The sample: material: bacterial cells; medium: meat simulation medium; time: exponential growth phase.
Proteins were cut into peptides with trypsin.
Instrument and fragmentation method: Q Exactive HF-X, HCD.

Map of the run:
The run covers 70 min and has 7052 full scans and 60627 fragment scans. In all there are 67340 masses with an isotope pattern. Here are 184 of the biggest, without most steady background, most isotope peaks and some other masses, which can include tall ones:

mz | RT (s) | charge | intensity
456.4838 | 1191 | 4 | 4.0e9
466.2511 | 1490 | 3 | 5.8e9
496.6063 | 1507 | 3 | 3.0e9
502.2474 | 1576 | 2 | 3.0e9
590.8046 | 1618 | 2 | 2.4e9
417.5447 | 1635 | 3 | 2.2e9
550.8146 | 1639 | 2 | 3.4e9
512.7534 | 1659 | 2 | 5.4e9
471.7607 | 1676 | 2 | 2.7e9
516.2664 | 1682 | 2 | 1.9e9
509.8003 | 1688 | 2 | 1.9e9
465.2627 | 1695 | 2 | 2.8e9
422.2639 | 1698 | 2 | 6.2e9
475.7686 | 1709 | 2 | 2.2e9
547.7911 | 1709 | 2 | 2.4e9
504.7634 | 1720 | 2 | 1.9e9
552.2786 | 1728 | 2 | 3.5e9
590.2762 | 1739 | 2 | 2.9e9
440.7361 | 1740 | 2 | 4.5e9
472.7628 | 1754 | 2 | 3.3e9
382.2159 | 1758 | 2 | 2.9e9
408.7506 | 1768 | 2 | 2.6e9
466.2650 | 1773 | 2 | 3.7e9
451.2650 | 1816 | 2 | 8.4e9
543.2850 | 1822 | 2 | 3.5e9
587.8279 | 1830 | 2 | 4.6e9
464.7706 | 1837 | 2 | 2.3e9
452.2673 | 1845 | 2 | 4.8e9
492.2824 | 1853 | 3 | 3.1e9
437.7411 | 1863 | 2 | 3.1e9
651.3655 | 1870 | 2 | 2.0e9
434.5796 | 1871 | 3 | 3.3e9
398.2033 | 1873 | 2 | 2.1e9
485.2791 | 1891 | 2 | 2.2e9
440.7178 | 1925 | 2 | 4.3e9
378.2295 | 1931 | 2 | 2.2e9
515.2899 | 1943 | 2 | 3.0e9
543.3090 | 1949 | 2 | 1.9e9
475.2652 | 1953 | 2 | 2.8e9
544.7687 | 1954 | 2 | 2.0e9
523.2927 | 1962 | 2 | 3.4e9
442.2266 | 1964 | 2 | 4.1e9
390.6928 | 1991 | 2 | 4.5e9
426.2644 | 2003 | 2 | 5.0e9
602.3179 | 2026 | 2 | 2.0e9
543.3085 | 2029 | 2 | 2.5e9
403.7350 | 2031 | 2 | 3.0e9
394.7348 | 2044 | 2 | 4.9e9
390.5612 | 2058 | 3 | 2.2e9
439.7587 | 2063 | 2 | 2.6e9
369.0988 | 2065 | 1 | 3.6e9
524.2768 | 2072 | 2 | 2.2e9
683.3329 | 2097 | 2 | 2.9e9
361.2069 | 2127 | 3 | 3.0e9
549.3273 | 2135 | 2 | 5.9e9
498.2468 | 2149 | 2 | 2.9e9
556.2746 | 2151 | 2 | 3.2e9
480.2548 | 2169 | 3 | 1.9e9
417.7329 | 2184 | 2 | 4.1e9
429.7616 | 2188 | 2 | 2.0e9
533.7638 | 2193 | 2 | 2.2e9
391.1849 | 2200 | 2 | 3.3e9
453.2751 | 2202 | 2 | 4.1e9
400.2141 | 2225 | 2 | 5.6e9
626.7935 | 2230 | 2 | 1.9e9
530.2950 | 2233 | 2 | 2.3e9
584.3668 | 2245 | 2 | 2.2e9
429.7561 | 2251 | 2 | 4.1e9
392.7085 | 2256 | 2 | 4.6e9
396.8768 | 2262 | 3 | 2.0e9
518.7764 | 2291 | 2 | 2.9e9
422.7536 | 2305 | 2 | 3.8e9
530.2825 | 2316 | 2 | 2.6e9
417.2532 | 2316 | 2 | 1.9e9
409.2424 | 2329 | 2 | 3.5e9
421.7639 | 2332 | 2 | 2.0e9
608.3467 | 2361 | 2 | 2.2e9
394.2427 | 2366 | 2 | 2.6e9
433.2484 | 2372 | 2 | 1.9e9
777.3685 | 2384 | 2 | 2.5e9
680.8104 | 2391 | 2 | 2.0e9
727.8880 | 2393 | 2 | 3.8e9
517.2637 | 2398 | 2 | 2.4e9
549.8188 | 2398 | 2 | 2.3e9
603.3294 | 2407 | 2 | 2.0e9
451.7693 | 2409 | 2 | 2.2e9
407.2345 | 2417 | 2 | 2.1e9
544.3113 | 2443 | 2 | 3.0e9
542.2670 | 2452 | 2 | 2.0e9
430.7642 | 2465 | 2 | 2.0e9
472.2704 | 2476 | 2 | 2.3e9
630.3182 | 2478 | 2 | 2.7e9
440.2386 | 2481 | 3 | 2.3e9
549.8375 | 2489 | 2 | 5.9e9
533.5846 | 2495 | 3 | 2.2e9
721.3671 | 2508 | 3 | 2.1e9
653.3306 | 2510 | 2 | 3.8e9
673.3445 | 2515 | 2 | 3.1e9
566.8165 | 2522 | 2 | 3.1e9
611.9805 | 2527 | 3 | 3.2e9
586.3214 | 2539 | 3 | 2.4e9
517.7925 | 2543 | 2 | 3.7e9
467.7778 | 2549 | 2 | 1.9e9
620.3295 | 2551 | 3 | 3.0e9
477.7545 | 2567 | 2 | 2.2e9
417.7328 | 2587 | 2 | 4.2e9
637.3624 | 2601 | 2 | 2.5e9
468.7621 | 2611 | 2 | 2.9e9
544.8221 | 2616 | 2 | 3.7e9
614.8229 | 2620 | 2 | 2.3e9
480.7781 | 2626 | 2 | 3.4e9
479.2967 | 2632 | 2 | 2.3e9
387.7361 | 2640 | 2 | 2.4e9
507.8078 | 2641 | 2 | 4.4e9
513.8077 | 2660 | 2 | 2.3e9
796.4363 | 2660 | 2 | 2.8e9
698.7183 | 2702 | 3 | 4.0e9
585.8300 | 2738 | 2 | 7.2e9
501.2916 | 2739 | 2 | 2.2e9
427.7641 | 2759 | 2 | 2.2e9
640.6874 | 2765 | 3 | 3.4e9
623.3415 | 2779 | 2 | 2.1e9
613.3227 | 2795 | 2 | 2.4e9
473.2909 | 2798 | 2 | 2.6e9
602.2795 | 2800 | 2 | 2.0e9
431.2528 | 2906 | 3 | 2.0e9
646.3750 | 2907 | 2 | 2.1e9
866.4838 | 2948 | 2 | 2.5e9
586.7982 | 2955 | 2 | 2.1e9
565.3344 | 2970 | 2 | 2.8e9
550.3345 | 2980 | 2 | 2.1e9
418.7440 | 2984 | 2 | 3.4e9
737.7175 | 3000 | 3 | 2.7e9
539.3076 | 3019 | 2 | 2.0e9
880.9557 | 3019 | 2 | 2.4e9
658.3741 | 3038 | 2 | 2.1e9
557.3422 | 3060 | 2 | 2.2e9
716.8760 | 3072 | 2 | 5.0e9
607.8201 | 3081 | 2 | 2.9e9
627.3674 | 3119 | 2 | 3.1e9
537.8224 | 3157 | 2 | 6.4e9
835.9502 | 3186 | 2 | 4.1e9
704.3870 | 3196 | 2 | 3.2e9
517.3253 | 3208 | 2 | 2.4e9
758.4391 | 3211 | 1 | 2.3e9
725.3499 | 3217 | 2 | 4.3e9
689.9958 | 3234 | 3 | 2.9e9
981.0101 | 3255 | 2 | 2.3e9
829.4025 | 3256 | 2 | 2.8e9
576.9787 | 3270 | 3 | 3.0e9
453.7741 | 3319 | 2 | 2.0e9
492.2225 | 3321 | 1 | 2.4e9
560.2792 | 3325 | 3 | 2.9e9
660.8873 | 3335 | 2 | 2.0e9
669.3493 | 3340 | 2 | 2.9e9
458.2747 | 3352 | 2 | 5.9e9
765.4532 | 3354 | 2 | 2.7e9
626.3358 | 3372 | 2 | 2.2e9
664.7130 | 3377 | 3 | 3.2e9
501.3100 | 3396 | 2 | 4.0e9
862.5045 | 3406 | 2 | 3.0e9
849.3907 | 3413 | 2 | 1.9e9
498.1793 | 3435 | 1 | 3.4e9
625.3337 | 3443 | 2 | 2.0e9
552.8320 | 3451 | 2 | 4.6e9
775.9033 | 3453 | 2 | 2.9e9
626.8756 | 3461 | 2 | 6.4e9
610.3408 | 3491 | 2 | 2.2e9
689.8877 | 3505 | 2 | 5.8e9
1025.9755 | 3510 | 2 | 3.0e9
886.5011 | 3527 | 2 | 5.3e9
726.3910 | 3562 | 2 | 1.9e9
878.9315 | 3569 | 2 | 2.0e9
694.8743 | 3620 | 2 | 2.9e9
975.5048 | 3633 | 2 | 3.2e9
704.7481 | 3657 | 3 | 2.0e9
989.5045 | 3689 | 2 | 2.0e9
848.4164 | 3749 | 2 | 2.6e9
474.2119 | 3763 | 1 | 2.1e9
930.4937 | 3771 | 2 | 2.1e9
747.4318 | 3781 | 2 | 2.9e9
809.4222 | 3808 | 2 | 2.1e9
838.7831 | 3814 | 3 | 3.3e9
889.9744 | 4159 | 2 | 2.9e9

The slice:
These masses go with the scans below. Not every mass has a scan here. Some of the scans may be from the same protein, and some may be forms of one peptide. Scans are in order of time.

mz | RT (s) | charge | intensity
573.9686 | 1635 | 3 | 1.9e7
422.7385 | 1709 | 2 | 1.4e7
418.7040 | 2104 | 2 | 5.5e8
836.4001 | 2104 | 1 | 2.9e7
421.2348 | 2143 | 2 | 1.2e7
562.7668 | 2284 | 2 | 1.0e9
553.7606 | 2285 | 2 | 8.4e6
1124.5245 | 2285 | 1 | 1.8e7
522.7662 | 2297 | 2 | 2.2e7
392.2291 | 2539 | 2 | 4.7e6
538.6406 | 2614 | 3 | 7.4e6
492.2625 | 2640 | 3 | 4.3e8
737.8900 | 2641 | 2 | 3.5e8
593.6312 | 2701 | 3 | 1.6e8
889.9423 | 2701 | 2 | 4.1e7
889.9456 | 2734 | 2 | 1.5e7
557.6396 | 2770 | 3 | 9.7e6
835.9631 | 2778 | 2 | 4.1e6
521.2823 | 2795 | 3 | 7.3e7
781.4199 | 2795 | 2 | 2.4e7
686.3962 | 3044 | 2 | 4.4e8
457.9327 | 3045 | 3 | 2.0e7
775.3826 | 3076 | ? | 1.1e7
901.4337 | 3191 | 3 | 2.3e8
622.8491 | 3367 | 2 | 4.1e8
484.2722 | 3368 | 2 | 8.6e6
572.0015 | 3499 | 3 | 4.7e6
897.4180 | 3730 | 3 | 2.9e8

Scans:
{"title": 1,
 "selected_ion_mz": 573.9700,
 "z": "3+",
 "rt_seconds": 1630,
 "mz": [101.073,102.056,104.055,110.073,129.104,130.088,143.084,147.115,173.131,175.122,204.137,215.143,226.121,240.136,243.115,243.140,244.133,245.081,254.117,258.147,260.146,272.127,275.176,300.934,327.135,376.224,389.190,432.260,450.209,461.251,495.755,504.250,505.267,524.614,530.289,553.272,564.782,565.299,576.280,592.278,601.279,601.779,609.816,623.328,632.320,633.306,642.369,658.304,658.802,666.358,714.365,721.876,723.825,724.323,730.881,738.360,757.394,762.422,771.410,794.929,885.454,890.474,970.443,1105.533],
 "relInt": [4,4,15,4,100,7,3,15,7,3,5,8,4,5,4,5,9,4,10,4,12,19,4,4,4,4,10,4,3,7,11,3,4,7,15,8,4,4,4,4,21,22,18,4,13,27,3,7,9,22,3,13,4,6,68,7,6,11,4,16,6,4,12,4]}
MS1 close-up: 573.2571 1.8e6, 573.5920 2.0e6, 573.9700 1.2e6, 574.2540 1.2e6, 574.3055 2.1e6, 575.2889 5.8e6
Fragment assignments:
Imm-Q: 101.073
Imm-E: 102.056
Imm-M: 104.055
y1-H2O: 129.104
y1-NH3: 130.088
y1: 147.115
y4-H2O++: 244.133
y2-NH3: 258.147
b2: 260.146
y2: 275.176
y3: 376.224
b3: 389.190
y4: 505.267
y13+++: 530.289
y9++: 553.272
y10++: 609.816
y11++: 666.358
b12-H2O++: 714.365
y12-H2O++: 721.876
y12++: 730.881
y13++: 794.929
y9: 1105.533
Candidate: MKEILTNNRDETQK (99%)
Source protein: tRNA threonylcarbamoyladenosine biosynthesis protein TsaE (tsaE, A0AB35G076)

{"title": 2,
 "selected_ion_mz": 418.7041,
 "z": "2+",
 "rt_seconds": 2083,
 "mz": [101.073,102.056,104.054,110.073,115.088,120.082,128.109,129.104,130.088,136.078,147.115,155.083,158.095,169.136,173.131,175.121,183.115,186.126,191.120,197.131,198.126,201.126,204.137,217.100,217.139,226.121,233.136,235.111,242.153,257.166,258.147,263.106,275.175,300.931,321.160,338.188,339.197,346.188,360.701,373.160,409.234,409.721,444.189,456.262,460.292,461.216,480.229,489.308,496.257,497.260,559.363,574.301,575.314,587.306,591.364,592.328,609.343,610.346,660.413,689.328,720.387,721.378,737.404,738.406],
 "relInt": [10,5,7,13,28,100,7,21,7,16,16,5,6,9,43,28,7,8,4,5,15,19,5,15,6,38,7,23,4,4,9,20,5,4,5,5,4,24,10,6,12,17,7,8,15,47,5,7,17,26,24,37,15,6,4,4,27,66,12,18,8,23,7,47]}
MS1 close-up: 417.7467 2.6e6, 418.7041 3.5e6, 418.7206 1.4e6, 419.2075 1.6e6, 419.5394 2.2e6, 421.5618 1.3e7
Fragment assignments:
Imm-F: 120.082
y1-NH3: 158.095
y1: 175.121
a2: 235.111
b2: 263.106
y3: 346.188
y4-NH3: 444.189
y4: 461.216
y5: 574.301
y6: 689.328
Candidate: FDIDGNR (99%)
Source protein: Glucose-6-phosphate 1-dehydrogenase (zwf, A0AB35FZT4)

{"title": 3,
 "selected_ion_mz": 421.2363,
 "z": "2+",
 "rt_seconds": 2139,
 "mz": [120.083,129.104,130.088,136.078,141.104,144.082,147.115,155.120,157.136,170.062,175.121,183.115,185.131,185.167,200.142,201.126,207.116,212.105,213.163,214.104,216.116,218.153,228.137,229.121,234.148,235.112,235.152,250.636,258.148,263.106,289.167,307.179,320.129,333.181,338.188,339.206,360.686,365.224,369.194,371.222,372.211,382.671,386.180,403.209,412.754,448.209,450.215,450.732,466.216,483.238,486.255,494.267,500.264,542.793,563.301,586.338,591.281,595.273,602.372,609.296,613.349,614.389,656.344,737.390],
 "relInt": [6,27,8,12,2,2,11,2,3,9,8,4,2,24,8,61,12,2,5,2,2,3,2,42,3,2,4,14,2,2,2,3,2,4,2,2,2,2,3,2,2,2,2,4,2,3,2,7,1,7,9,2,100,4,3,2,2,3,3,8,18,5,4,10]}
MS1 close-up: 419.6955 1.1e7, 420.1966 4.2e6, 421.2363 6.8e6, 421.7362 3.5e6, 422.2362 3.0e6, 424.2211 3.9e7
Fragment assignments:
y1: 175.121
a2: 201.126
PN internal: 212.105
b2: 229.121
y4++: 250.636
y2: 289.167
y5++: 307.179
y3-NH3: 386.180
y3: 403.209
y4-NH3: 483.238
y4: 500.264
y5: 613.349
Candidate: DLLPNNR (99%)
Source protein: tRNA threonylcarbamoyladenosine biosynthesis protein TsaE (tsaE, A0AB35G076)

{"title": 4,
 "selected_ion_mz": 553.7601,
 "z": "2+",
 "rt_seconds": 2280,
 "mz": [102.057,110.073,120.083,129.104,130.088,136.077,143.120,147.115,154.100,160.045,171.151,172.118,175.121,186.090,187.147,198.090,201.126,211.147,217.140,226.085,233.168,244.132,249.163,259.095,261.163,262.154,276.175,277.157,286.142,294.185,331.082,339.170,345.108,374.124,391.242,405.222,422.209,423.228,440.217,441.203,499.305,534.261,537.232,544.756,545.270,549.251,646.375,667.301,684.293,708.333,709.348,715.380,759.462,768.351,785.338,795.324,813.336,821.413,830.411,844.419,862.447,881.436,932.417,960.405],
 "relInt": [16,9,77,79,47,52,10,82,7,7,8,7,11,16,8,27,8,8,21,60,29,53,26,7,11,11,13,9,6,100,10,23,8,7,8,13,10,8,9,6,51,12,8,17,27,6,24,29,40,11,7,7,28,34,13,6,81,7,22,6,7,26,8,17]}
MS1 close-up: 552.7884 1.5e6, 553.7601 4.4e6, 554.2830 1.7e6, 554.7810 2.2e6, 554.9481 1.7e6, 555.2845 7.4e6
Fragment assignments:
Imm-E: 102.057
Imm-F: 120.083
y1-H2O: 129.104
y1-NH3: 130.088
y1: 147.115
a2: 198.090
b2: 226.085
EE internal: 259.095
y2-H2O: 276.175
y2-NH3: 277.157
y2: 294.185
b3: 339.170
DEE internal: 374.124
y3-H2O: 405.222
b4-H2O: 422.209
y3: 423.228
b4: 440.217
y4-H2O: 534.261
b5-H2O: 537.232
parent-H2O++: 544.756
y5: 667.301
b6: 684.293
y6: 768.351
a7: 785.338
b7-H2O: 795.324
b7: 813.336
y7: 881.436
a8: 932.417
b8: 960.405
Candidate: QD(-18.01)LTDEEFK (90%)
Source protein: Glucose-6-phosphate 1-dehydrogenase (zwf, A0AB35FZT4)

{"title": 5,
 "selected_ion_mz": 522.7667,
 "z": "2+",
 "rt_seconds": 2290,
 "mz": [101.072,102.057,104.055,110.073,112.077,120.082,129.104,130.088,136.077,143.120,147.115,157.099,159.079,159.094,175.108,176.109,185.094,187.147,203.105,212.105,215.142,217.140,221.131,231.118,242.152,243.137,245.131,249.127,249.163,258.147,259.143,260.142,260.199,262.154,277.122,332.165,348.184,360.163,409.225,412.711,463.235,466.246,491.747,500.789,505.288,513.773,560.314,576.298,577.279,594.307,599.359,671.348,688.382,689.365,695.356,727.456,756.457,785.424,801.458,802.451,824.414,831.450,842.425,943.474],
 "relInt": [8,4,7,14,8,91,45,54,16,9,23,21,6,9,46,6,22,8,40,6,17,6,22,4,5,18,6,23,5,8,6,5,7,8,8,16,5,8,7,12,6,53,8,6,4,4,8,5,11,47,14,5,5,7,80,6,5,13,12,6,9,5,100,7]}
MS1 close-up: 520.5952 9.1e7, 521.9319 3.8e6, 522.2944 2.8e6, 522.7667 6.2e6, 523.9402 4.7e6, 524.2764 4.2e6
Fragment assignments:
Imm-Q: 101.072
Imm-F: 120.082
a2: 175.108
a2 13C: 176.109
b2-H2O: 185.094
b2: 203.105
TF-CO internal: 221.131
TF-H2O internal: 231.118
TF internal: 249.127
y2: 262.154
b3-H2O: 332.165
y6++: 348.184
y3: 409.225
y7-H2O++: 412.711
y8-H2O++: 463.235
y4: 466.246
y5-H2O: 576.298
y5-NH3: 577.279
y5: 594.307
y6: 695.356
y7-H2O: 824.414
y7: 842.425
y8: 943.474
Candidate: TTFTQGFSR (99%)
Source protein: tRNA threonylcarbamoyladenosine biosynthesis protein TsaE (tsaE, A0AB35G076)

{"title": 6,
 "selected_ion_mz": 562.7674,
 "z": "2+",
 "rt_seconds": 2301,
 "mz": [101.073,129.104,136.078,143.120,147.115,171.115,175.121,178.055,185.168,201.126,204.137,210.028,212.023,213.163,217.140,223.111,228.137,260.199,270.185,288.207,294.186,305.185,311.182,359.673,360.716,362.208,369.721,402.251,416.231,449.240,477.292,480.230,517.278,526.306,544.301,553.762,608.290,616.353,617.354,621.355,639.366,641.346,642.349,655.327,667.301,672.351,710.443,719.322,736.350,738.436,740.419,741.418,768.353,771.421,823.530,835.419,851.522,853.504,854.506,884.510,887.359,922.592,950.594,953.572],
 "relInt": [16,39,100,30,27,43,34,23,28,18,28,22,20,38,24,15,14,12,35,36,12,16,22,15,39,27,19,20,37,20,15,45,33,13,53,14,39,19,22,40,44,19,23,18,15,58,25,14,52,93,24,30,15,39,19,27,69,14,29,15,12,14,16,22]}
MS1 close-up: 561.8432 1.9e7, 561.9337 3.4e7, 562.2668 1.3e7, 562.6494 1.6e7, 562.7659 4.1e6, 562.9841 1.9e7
Compared with scan 4, the neutral mass is about 18.01 Da heavier. Recurring here: that scan's y1, y2, y5 and y6.
Fragment assignments:
a1: 101.073
y1: 147.115
y2: 294.186
parent-H2O++: 553.762
y5: 667.301
y6: 768.353
Candidate: QDLTDEEFK (90%)
Source protein: Glucose-6-phosphate 1-dehydrogenase (zwf, A0AB35FZT4)

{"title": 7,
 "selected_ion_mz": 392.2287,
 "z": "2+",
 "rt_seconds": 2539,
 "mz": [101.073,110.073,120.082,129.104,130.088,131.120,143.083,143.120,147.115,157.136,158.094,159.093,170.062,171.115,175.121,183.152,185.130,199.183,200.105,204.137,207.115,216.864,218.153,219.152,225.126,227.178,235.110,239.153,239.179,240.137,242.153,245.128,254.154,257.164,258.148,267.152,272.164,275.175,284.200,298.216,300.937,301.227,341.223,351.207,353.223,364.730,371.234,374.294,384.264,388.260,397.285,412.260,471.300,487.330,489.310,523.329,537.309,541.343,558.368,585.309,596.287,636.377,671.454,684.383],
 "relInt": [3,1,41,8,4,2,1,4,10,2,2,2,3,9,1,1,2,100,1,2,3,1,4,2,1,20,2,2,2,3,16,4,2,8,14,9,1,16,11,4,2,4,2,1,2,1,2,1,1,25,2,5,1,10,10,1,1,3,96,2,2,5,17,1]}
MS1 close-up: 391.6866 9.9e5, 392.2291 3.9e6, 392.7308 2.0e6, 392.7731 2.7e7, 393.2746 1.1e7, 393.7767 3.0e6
Fragment assignments:
Imm-F: 120.082
y1-H2O: 129.104
y1-NH3: 130.088
y1: 147.115
y2: 218.153
a2: 267.152
y5-H2O: 471.300
y5: 489.310
y6: 636.377
Candidate: FFGTIAK (95%)
Source protein: Glucose-6-phosphate 1-dehydrogenase (zwf, A0AB35FZT4)

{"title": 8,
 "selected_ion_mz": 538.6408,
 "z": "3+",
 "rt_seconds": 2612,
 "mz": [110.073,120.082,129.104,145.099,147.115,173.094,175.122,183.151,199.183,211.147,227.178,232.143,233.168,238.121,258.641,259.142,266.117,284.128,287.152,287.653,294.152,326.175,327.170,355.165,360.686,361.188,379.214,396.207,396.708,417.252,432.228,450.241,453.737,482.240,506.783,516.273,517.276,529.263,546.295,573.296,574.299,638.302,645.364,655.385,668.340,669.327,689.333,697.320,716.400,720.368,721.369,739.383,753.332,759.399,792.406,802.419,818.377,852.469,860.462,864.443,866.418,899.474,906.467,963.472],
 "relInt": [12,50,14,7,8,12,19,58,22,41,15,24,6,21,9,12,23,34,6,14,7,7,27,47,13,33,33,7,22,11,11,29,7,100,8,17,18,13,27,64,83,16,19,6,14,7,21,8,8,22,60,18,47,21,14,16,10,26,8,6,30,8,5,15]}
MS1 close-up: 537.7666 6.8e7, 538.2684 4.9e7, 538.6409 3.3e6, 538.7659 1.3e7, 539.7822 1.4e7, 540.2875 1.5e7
Fragment assignments:
y1: 175.122
b4-H2O++: 233.168
y3: 417.252
y4-NH3: 529.263
y4: 546.295
y5: 645.364
b6: 655.385
y6: 716.400
y8: 860.462
Candidate: KIQIN(+0.98)GVGSAVEIER (80%) or anything else (20%)
Source protein: tRNA threonylcarbamoyladenosine biosynthesis protein TsaE (tsaE, A0AB35G076), if the peptide is right

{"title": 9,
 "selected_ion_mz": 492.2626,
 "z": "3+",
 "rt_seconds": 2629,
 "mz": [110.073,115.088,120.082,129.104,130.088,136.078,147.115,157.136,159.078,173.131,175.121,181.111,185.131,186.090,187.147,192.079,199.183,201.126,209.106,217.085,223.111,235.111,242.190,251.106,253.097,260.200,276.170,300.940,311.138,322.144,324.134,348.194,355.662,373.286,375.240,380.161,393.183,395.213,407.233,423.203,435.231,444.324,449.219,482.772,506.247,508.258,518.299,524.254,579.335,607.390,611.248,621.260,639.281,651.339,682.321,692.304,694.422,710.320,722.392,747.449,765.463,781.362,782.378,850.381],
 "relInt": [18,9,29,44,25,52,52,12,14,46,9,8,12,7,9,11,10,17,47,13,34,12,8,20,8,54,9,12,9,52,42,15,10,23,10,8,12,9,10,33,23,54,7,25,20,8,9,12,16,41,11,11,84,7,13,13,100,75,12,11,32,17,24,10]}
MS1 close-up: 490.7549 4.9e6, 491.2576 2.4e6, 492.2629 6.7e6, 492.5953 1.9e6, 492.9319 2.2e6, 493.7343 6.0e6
Fragment assignments:
Imm-H: 110.073
y1-H2O: 129.104
y1-NH3: 130.088
Imm-Y: 136.078
y1: 147.115
AI-CO internal: 157.136
AS internal: 159.078
VT-CO internal: 173.131
a2: 181.111
AI internal: 185.131
y3++: 187.147
VT internal: 201.126
b2: 209.106
TD internal: 217.085
SY-CO internal: 223.111
YA internal: 235.111
y2-H2O: 242.190
SY internal: 251.106
HD internal: 253.097
y2: 260.200
b6-H2O++: 311.138
ASY internal: 322.144
b3: 324.134
YAI internal: 348.194
b7++: 355.662
y3: 373.286
AASY internal: 393.183
b4: 423.203
SYAI internal: 435.231
y4: 444.324
b5-H2O: 506.247
b5: 524.254
y5: 607.390
b6: 639.281
a7: 682.321
b7-H2O: 692.304
y6: 694.422
b7: 710.320
y7-H2O: 747.449
y7: 765.463
b8: 781.362
b9-H2O: 850.381
Candidate: AHDVTDAASYAILK (99%)
Source protein: Glucose-6-phosphate 1-dehydrogenase (zwf, A0AB35FZT4)

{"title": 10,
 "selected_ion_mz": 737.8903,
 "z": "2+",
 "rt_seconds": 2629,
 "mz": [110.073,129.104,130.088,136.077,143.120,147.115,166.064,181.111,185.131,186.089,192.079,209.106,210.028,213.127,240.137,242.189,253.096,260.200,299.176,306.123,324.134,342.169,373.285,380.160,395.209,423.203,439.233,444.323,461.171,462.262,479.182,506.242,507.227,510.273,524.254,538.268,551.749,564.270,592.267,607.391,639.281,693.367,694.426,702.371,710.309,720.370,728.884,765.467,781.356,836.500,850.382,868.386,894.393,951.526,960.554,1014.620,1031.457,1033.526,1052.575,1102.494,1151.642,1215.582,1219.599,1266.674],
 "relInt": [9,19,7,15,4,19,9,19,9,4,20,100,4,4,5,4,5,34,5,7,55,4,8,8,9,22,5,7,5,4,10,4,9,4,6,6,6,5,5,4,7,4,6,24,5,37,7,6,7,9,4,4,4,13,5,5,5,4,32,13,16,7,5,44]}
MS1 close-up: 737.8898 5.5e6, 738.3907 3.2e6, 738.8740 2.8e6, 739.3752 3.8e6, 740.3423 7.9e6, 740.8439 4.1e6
Same neutral mass as scan 9, at another charge and at about the same time. Shared peaks include scan 9's b8, y1, y2, y3, y4, y5, y6 and y7.
Fragment assignments:
Imm-H: 110.073
y1-H2O: 129.104
y1-NH3: 130.088
Imm-Y: 136.077
y1: 147.115
a2: 181.111
AI internal: 185.131
b2: 209.106
y2-H2O: 242.189
HD internal: 253.096
y2: 260.200
b3-H2O: 306.123
b3: 324.134
y3: 373.285
a4: 395.209
b4: 423.203
y4: 444.323
b5-H2O: 506.242
b10-H2O++: 507.227
b5: 524.254
b11++: 551.749
y5: 607.391
b6: 639.281
y13-H2O++: 693.367
y6: 694.426
y13++: 702.371
parent-H2O++: 728.884
y7: 765.467
b8: 781.356
y8: 836.500
b9-H2O: 850.382
b9: 868.386
y9: 951.526
b10: 1031.457
y10: 1052.575
b11: 1102.494
y11: 1151.642
b12: 1215.582
y12: 1266.674
Candidate: AHDVTDAASYAILK (99%)
Source protein: Glucose-6-phosphate 1-dehydrogenase (zwf, A0AB35FZT4)

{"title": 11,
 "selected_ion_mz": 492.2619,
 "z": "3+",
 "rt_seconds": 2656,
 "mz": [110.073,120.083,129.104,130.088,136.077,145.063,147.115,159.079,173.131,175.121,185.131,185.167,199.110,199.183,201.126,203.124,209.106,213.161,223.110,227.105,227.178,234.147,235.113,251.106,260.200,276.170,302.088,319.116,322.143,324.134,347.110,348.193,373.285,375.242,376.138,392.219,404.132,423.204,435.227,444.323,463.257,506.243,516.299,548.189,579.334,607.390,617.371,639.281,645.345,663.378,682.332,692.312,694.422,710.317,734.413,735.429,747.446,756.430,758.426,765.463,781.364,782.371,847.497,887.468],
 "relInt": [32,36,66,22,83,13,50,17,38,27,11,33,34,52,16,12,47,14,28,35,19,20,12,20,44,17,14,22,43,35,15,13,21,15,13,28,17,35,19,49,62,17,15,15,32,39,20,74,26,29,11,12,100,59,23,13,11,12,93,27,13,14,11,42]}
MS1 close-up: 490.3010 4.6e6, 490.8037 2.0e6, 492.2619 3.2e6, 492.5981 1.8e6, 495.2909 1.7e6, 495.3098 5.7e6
The same precursor as scan 9 and at about the same time. Shared peaks include that scan's b8, y1, y2, y3, y4, y5, y6 and y7.
Fragment assignments:
Imm-H: 110.073
y1-H2O: 129.104
y1-NH3: 130.088
Imm-Y: 136.077
y1: 147.115
b2: 209.106
y2: 260.200
ASY internal: 322.143
b3: 324.134
YAI internal: 348.193
y3: 373.285
b4: 423.204
SYAI internal: 435.227
y4: 444.323
b5-H2O: 506.243
y5: 607.390
b6: 639.281
b7-H2O: 692.312
y6: 694.422
b7: 710.317
y7-H2O: 747.446
y7: 765.463
b8: 781.364
Candidate: AHDVTDAASYAILK (99%)
Source protein: Glucose-6-phosphate 1-dehydrogenase (zwf, A0AB35FZT4)

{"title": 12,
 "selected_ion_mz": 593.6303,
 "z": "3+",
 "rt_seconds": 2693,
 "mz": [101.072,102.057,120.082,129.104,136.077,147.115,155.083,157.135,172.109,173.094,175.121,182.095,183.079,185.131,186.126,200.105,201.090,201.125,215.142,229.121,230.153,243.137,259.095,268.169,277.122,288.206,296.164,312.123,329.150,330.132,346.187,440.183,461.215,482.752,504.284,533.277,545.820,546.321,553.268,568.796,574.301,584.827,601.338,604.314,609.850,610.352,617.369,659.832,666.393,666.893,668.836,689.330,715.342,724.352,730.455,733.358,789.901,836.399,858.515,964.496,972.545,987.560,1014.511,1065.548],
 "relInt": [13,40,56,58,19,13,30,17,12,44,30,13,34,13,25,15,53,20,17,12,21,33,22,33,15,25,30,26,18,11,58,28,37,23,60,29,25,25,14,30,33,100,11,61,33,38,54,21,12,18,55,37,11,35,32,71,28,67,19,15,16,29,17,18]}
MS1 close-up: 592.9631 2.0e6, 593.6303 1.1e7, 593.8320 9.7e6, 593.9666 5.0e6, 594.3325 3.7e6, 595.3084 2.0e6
Against scan 2, the neutral mass is about 942.48 Da heavier. The peaks in common include scan 2's y1, y3, y4, y5 and y6.
Fragment assignments:
a1: 102.057
Imm-F: 120.082
AI-CO internal: 157.135
a2: 173.094
y1: 175.121
b2-H2O: 183.079
AI internal: 185.131
b2: 201.090
DI-CO internal: 201.125
IE-CO internal: 215.142
DI internal: 229.121
TK internal: 230.153
IE internal: 243.137
EE internal: 259.095
b3-H2O: 296.164
EEA-H2O internal: 312.123
EEA internal: 330.132
y3: 346.187
y4: 461.215
y8++: 482.752
y9++: 533.277
y10++: 568.796
y5: 574.301
y11++: 604.314
b12++: 659.832
y12++: 668.836
y6: 689.330
y13-H2O++: 724.352
y13++: 733.358
y14++: 789.901
y7: 836.399
y8: 964.496
y9: 1065.548
Candidate: EAIEEAATKFDIDGNR (99%)
Source protein: Glucose-6-phosphate 1-dehydrogenase (zwf, A0AB35FZT4)
Likely co-fragmented peptide: QAEQLISEIR (2+, m/z 593.83): b2 200.105, y2 288.206, b3 329.150, y4 504.284, y5 617.369, y6 730.455, y7 858.515, y8 987.560

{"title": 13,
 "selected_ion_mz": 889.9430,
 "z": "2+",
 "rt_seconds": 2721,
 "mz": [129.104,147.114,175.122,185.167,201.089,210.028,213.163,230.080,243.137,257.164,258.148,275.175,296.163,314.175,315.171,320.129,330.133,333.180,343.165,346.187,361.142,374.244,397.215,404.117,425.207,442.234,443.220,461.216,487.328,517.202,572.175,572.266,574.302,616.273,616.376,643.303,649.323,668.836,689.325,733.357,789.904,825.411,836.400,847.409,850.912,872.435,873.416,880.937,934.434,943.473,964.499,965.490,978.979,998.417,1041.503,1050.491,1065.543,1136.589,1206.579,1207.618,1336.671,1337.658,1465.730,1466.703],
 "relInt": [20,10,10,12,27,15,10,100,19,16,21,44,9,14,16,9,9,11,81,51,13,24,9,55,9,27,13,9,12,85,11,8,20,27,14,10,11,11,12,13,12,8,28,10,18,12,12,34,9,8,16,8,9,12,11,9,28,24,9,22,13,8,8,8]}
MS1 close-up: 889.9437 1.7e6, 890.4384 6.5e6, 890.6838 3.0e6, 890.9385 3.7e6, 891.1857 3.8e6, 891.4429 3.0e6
Same neutral mass as scan 12, at another charge and at about the same time. Shared peaks include scan 12's y5, y6, y7, y8, y9, y12++, y13++ and y14++.
Fragment assignments:
y1: 175.122
b2: 201.089
b3-H2O: 296.163
b3: 314.175
EEA internal: 330.133
y3: 346.187
b4-H2O: 425.207
b4: 443.220
y4: 461.216
b5: 572.266
y5: 574.302
b6: 643.303
y12++: 668.836
y6: 689.325
y13++: 733.357
y14++: 789.904
y15++: 825.411
y7: 836.400
parent-H2O++: 880.937
b9: 943.473
y8: 964.499
y9: 1065.543
y10: 1136.589
y11: 1207.618
y12: 1336.671
y13: 1465.730
Candidate: EAIEEAATKFDIDGNR (99%)
Source protein: Glucose-6-phosphate 1-dehydrogenase (zwf, A0AB35FZT4)

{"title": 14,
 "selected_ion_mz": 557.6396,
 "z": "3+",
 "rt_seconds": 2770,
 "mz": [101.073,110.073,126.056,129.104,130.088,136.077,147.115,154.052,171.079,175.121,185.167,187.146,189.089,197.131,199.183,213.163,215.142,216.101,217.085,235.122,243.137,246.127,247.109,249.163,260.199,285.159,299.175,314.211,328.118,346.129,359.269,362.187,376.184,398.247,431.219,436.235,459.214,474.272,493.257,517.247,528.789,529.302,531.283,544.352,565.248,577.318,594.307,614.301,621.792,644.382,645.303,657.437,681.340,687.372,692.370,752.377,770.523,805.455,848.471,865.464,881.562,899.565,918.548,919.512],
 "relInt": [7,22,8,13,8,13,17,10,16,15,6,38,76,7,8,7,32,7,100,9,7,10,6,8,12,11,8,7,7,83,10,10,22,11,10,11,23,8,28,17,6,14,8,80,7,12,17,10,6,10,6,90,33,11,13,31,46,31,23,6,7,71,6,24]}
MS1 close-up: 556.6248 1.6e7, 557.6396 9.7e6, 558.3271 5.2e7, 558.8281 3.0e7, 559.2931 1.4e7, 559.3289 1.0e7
Fragment assignments:
Imm-Y: 136.077
y1: 175.121
a2: 249.163
y3: 436.235
b4-H2O: 474.272
y4: 493.257
y5: 594.307
y6: 681.340
b6: 692.370
y7: 752.377
b7: 805.455
y8: 865.464
b8: 918.548
Candidate: YLKSEALLASTGFNR selected as M+1 (99%)
Source protein: Glucose-6-phosphate 1-dehydrogenase (zwf, A0AB35FZT4)

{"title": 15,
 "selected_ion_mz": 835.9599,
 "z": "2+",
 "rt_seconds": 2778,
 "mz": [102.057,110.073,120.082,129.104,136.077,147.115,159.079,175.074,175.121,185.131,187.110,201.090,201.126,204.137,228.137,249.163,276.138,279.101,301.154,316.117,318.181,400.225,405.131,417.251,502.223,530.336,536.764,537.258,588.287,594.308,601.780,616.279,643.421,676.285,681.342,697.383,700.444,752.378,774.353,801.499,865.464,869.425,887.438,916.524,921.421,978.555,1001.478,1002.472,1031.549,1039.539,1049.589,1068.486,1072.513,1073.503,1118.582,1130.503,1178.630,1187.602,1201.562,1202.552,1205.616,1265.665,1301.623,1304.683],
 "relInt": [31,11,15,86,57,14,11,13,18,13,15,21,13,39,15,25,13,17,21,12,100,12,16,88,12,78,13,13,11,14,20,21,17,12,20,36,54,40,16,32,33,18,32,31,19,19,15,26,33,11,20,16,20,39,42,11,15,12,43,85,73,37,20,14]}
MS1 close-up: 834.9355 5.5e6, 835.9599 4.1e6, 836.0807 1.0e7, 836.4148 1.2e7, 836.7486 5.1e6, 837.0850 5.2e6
Fragment assignments:
Imm-E: 102.057
Imm-F: 120.082
Imm-Y: 136.077
y1: 175.121
a2: 249.163
y5: 594.308
y6: 681.342
y13++: 697.383
y7: 752.378
y8: 865.464
y9: 978.555
y10: 1049.589
y11: 1178.630
y12: 1265.665
Candidate: YLKSEALLASTGFNR selected as M+1 (99%)
Source protein: Glucose-6-phosphate 1-dehydrogenase (zwf, A0AB35FZT4)

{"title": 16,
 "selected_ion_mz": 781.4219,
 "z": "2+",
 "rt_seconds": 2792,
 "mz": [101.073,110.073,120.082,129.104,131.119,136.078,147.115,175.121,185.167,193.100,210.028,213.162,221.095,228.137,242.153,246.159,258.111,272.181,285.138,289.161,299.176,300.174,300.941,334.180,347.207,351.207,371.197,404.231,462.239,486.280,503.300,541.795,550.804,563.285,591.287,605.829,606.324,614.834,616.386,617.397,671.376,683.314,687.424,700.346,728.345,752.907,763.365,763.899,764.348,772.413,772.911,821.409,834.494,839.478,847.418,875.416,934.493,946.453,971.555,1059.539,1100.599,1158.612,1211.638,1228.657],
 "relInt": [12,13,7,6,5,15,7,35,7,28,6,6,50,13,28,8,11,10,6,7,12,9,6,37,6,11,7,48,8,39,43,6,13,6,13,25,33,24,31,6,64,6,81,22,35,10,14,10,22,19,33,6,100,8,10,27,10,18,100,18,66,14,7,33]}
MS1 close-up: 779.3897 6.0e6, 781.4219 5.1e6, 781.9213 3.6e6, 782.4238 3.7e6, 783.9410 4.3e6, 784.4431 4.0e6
Fragment assignments:
Imm-Q: 101.073
Imm-H: 110.073
Imm-F: 120.082
Imm-Y: 136.078
y1: 175.121
IV-CO internal: 185.167
a2: 193.100
IV internal: 213.162
b2: 221.095
LQ internal: 242.153
y2: 246.159
QE internal: 258.111
HF internal: 285.138
b3: 334.180
y3: 347.207
LQE internal: 371.197
y4: 404.231
b4: 462.239
y9++: 486.280
y5: 503.300
y10-H2O++: 541.795
y10++: 550.804
b5: 591.287
y11-H2O++: 605.829
y11-NH3++: 606.324
y11++: 614.834
y6: 616.386
y12++: 671.376
y7: 687.424
a6: 700.346
b6: 728.345
y13++: 752.907
parent-H2O++: 772.413
parent-NH3++: 772.911
y8: 834.494
a7: 847.418
b7: 875.416
b8: 946.453
y9: 971.555
b9: 1059.539
y10: 1100.599
b10: 1158.612
y11-NH3: 1211.638
y11: 1228.657
Candidate: GYLQEHFAIVGTAR (99%)
Source protein: Glucose-6-phosphate 1-dehydrogenase (zwf, A0AB35FZT4)

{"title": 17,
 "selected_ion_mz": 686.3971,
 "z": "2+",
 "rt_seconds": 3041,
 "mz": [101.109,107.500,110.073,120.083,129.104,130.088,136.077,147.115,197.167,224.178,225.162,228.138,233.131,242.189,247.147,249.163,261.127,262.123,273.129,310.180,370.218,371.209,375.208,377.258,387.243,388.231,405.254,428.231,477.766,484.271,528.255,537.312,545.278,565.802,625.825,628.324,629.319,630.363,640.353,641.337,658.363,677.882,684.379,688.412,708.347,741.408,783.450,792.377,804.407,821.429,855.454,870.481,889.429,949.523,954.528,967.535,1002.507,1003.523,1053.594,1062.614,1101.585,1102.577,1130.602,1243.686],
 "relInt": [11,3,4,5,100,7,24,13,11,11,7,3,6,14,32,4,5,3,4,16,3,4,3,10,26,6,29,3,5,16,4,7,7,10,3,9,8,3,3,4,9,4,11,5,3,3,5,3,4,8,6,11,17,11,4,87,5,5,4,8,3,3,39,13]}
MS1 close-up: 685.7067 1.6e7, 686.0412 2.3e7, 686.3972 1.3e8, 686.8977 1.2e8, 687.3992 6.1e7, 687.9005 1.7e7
Fragment assignments:
a1: 101.109
Imm-F: 120.083
y1-H2O: 129.104
y1-NH3: 130.088
Imm-Y: 136.077
y1: 147.115
b2-H2O: 224.178
b2-NH3: 225.162
NL internal: 228.138
YP-CO internal: 233.131
b2: 242.189
VF internal: 247.147
YP internal: 261.127
FN internal: 262.123
y2: 310.180
FNL internal: 375.208
a3: 377.258
b3-H2O: 387.243
b3-NH3: 388.231
b3: 405.254
y8++: 484.271
y4: 537.312
PSVFN internal: 545.278
y9++: 565.802
PSVFNL internal: 658.363
parent-NH3++: 677.882
y5: 684.379
b6: 688.412
y6: 783.450
y7: 870.481
b8: 949.523
y8: 967.535
b9: 1062.614
y9: 1130.602
y10: 1243.686
Candidate: KLYPSVFNLYK (99%)
Source protein: Glucose-6-phosphate 1-dehydrogenase (zwf, A0AB35FZT4)

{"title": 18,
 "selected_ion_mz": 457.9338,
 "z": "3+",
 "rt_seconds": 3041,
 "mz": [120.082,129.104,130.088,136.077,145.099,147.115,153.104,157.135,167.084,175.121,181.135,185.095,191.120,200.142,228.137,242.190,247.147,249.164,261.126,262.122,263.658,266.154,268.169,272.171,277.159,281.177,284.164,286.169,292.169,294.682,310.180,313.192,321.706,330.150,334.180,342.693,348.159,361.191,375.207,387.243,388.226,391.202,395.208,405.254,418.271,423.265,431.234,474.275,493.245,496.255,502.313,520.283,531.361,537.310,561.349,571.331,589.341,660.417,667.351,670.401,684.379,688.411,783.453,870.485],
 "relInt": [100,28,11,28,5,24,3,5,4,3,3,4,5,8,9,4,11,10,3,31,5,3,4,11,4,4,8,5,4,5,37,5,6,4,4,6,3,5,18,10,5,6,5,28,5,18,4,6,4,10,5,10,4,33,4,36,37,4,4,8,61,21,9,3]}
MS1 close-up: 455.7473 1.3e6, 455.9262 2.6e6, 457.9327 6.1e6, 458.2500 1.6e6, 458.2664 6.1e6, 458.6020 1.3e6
Same neutral mass as scan 17, in a different charge state and at about the same time. The peaks in common include scan 17's b3, b6, y1, y2, y4, y5, y6 and y7.
Fragment assignments:
Imm-F: 120.082
y1-H2O: 129.104
y1-NH3: 130.088
Imm-Y: 136.077
y1: 147.115
PS-H2O internal: 167.084
PS internal: 185.095
NL-CO internal: 200.142
NL internal: 228.137
b2: 242.190
VF internal: 247.147
LY-CO internal: 249.164
YP internal: 261.126
FN internal: 262.122
PSV-H2O internal: 266.154
LY internal: 277.159
PSV internal: 284.164
b5-H2O++: 286.169
y2-H2O: 292.169
y2: 310.180
YPS-H2O internal: 330.150
y5-NH3++: 334.180
y5++: 342.693
YPS internal: 348.159
VFN internal: 361.191
FNL internal: 375.207
b3-H2O: 387.243
b3-NH3: 388.226
NLY internal: 391.202
b3: 405.254
y3: 423.265
PSVF internal: 431.234
VFNL internal: 474.275
b4: 502.313
y4-NH3: 520.283
y4: 537.310
a5: 561.349
b5-H2O: 571.331
b5: 589.341
a6: 660.417
y5-NH3: 667.351
b6-H2O: 670.401
y5: 684.379
b6: 688.411
y6: 783.453
y7: 870.485
Candidate: KLYPSVFNLYK (99%)
Source protein: Glucose-6-phosphate 1-dehydrogenase (zwf, A0AB35FZT4)

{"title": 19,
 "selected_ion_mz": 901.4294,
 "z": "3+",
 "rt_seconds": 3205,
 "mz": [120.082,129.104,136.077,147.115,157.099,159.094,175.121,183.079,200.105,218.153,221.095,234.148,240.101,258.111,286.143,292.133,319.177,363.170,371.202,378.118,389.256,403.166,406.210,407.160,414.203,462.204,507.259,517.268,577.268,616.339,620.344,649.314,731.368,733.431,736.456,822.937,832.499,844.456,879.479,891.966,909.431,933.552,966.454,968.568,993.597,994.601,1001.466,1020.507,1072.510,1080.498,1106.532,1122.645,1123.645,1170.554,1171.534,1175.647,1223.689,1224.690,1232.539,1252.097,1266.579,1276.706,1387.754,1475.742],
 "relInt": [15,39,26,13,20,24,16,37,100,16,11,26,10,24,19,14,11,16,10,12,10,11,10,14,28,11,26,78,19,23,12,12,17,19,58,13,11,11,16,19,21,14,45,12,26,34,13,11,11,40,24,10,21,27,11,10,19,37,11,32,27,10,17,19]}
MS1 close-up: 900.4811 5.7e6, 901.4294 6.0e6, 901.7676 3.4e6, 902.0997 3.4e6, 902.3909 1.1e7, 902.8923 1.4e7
Fragment assignments:
Imm-F: 120.082
y1-H2O: 129.104
Imm-Y: 136.077
y1: 147.115
b2-NH3: 183.079
b2: 200.105
y2: 234.148
YGA internal: 292.133
b3: 363.170
b4-NH3: 403.166
y5: 517.268
y6: 616.339
y7: 731.368
y8: 844.456
y18++: 1020.507
y20++: 1106.532
y22++: 1170.554
y23++: 1252.097
y13: 1475.742
Candidate: AQYGAGDSSDFKPYLEELDVPADSK (90%)
Source protein: a variant or close relative of Glucose-6-phosphate 1-dehydrogenase (zwf, A0AB35FZT4)
Likely co-fragmented peptide: MMDFTNQTVLITGSSR (2+, m/z 900.95): y1 175.121, b3 378.118, y4 406.210, y5 507.259, y6 620.344, y7 733.431, y8 832.499, y9 933.552, y11 1175.647, y12 1276.706

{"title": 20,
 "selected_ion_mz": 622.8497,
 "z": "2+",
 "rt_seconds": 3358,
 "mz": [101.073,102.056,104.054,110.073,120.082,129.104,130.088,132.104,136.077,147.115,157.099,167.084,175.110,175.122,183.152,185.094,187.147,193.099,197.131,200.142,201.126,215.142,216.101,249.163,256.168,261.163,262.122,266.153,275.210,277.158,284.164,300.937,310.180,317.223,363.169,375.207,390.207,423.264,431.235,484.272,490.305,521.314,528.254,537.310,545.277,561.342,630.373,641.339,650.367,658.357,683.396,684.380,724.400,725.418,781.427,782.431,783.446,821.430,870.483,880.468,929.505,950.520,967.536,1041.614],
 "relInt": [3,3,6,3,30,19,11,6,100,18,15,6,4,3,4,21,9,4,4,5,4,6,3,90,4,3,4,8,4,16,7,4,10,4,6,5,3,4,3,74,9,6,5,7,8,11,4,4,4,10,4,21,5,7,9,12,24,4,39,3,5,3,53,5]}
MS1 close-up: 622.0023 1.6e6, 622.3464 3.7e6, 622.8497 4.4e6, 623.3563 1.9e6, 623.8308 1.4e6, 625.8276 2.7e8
Fragment assignments:
Imm-F: 120.082
y1-H2O: 129.104
y1-NH3: 130.088
Imm-Y: 136.077
y1: 147.115
PS-CO internal: 157.099
PS-H2O internal: 167.084
PS internal: 185.094
a2: 249.163
FN internal: 262.122
PSV-H2O internal: 266.153
b2: 277.158
PSV internal: 284.164
y2: 310.180
FNL internal: 375.207
y3: 423.264
PSVF internal: 431.235
y8++: 484.272
y4: 537.310
PSVFN internal: 545.277
y5: 684.380
y6: 783.446
b7: 821.430
y7: 870.483
y8: 967.536
Candidate: LYPSVFNLYK selected as M+1 (99%)
Source protein: Glucose-6-phosphate 1-dehydrogenase (zwf, A0AB35FZT4)

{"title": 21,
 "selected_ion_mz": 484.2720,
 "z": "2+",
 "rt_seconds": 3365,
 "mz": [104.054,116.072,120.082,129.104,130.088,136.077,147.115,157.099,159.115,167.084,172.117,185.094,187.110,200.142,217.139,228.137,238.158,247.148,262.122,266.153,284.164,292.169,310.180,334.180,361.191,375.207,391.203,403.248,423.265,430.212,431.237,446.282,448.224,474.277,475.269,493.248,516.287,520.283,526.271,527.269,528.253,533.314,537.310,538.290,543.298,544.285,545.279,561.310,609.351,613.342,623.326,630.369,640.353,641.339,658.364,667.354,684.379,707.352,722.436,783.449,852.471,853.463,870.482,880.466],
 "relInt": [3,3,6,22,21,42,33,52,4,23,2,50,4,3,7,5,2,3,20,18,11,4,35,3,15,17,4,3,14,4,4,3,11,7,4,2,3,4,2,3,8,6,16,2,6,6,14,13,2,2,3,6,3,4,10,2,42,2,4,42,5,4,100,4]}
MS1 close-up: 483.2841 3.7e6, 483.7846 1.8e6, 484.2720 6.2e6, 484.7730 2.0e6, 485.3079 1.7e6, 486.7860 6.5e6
Against scan 18, this peptide measures about 404.25 Da lighter. Shared peaks include scan 18's y1, y2, y3, y4, y5, y6 and y7. Moved by the same mass: scan 18's b5 to 185.094 (b2 here), b6 to 284.164 (b3 here).
Fragment assignments:
Imm-F: 120.082
y1-H2O: 129.104
y1-NH3: 130.088
Imm-Y: 136.077
y1: 147.115
a2: 157.099
SV-CO internal: 159.115
b2-H2O: 167.084
b2: 185.094
SV internal: 187.110
NL-CO internal: 200.142
NL internal: 228.137
VF internal: 247.148
FN internal: 262.122
b3-H2O: 266.153
b3: 284.164
y2-H2O: 292.169
y2: 310.180
y5-NH3++: 334.180
VFN internal: 361.191
FNL internal: 375.207
NLY internal: 391.203
y3: 423.265
b4: 431.237
SVFN internal: 448.224
VFNL internal: 474.277
parent-H2O++: 475.269
y4-NH3: 520.283
b5-H2O: 527.269
b5-NH3: 528.253
y4: 537.310
b5: 545.279
a6: 630.369
b6-H2O: 640.353
b6-NH3: 641.339
b6: 658.364
y5-NH3: 667.354
y5: 684.379
y6: 783.449
y7-H2O: 852.471
y7-NH3: 853.463
y7: 870.482
Candidate: PSVFNLYK (99%)
Source protein: Glucose-6-phosphate 1-dehydrogenase (zwf, A0AB35FZT4)

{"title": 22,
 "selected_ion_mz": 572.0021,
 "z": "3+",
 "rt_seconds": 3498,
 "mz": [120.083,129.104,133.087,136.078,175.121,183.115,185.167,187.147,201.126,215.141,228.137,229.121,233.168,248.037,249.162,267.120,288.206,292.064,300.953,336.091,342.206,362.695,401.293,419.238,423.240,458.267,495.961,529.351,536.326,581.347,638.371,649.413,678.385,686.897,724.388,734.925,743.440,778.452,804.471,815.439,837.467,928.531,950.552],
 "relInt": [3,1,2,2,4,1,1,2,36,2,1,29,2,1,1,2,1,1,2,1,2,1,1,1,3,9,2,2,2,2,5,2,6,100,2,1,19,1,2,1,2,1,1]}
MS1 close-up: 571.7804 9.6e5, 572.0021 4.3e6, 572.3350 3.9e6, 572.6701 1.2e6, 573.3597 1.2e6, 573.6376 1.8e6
Against scan 3, this peptide measures about 872.53 Da heavier. Shared peaks include scan 3's b2 and y1. Shifted by that mass, divided by the ion's charge: that scan's y4++ to 686.897 (y11++ here), y5++ to 743.440 (y12++ here).
Fragment assignments:
Imm-F: 120.083
y1: 175.121
a2: 201.126
b2: 229.121
b3: 342.206
y3: 423.240
y11+++: 458.267
y12+++: 495.961
y4: 536.326
y9++: 581.347
y10++: 638.371
y5: 649.413
y11-NH3++: 678.385
y11++: 686.897
y12-NH3++: 734.925
y12++: 743.440
y6: 778.452
Candidate: DLLPNNRLELIFTR (99%)
Source protein: tRNA threonylcarbamoyladenosine biosynthesis protein TsaE (tsaE, A0AB35G076)

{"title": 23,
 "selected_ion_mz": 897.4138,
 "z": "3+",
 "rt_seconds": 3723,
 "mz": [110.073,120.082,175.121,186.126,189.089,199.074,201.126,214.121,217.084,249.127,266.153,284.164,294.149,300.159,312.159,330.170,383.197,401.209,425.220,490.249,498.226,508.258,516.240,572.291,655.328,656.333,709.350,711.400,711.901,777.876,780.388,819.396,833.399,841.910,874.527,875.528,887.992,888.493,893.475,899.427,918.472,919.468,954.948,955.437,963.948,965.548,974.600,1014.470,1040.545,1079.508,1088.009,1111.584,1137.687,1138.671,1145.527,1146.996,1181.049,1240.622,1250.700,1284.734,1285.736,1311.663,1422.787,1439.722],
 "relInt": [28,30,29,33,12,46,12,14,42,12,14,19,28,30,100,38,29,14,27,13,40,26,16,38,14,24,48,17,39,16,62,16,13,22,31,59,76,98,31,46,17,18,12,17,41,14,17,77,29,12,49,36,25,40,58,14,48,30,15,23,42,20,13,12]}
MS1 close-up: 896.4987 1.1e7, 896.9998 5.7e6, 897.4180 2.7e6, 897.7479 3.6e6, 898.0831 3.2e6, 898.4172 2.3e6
Fragment assignments:
Imm-H: 110.073
Imm-F: 120.082
y1: 175.121
a2: 189.089
b2-H2O: 199.074
SI internal: 201.126
b2: 217.084
FT internal: 249.127
IAD internal: 300.159
b3-H2O: 312.159
b3: 330.170
b4-H2O: 383.197
b4: 401.209
y3: 425.220
b5-H2O: 498.226
b5: 516.240
y4: 572.291
y11++: 656.333
y5: 709.350
y13++: 777.876
y6: 780.388
y14-NH3++: 833.399
y14++: 841.910
y7: 893.475
y15++: 899.427
y16-H2O++: 954.948
y16-NH3++: 955.437
y16++: 963.948
y17++: 1014.470
y8: 1040.545
y18++: 1088.009
y9: 1111.584
y19++: 1145.527
y20++: 1181.049
y10: 1240.622
y11: 1311.663
y12: 1439.722
Candidate: ESIADFTEDQDQAEAFIAHFSYR (99%)
Source protein: Glucose-6-phosphate 1-dehydrogenase (zwf, A0AB35FZT4)

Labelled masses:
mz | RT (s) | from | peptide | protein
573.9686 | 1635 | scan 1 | MKEILTNNRDETQK | tsaE
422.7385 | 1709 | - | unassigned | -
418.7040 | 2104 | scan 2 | FDIDGNR | zwf
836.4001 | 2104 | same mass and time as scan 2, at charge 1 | FDIDGNR | zwf
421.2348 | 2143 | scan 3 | DLLPNNR | tsaE
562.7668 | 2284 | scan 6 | QDLTDEEFK | zwf
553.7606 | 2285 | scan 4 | QD(-18.01)LTDEEFK | zwf
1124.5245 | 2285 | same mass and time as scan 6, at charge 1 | QDLTDEEFK | zwf
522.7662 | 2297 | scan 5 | TTFTQGFSR | tsaE
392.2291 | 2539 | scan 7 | FFGTIAK | zwf
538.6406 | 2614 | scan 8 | KIQIN(+0.98)GVGSAVEIER (uncertain) | tsaE, if the peptide is right
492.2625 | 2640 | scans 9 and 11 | AHDVTDAASYAILK | zwf
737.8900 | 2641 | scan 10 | AHDVTDAASYAILK | zwf
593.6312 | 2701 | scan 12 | EAIEEAATKFDIDGNR | zwf
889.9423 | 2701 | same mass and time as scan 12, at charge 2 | EAIEEAATKFDIDGNR | zwf
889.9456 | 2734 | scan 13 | EAIEEAATKFDIDGNR | zwf
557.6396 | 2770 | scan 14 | YLKSEALLASTGFNR selected as M+1 | zwf
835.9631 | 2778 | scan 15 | YLKSEALLASTGFNR selected as M+1 | zwf
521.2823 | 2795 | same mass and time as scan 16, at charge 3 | GYLQEHFAIVGTAR | zwf
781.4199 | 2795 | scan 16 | GYLQEHFAIVGTAR | zwf
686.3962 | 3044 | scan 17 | KLYPSVFNLYK | zwf
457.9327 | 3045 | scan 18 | KLYPSVFNLYK | zwf
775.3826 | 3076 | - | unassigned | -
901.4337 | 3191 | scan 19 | AQYGAGDSSDFKPYLEELDVPADSK | a variant or close relative of zwf
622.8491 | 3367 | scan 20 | LYPSVFNLYK selected as M+1 | zwf
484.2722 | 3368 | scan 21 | PSVFNLYK | zwf
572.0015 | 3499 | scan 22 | DLLPNNRLELIFTR | tsaE
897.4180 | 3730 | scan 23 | ESIADFTEDQDQAEAFIAHFSYR | zwf

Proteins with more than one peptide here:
- Scans 1, 3, 5 and 22: 4 peptides of tRNA threonylcarbamoyladenosine biosynthesis protein TsaE (tsaE, A0AB35G076). These scans cover residues 1-14, 40-48 and 112-125 of its 149 residues. Scan 8 may belong here too.
- Scans 2, 4, 6, 7, 9, 10, 11, 12, 13, 14, 15, 16, 17, 18, 19, 20, 21 and 23: 12 peptides of Glucose-6-phosphate 1-dehydrogenase (zwf, A0AB35FZT4) or of its close relatives.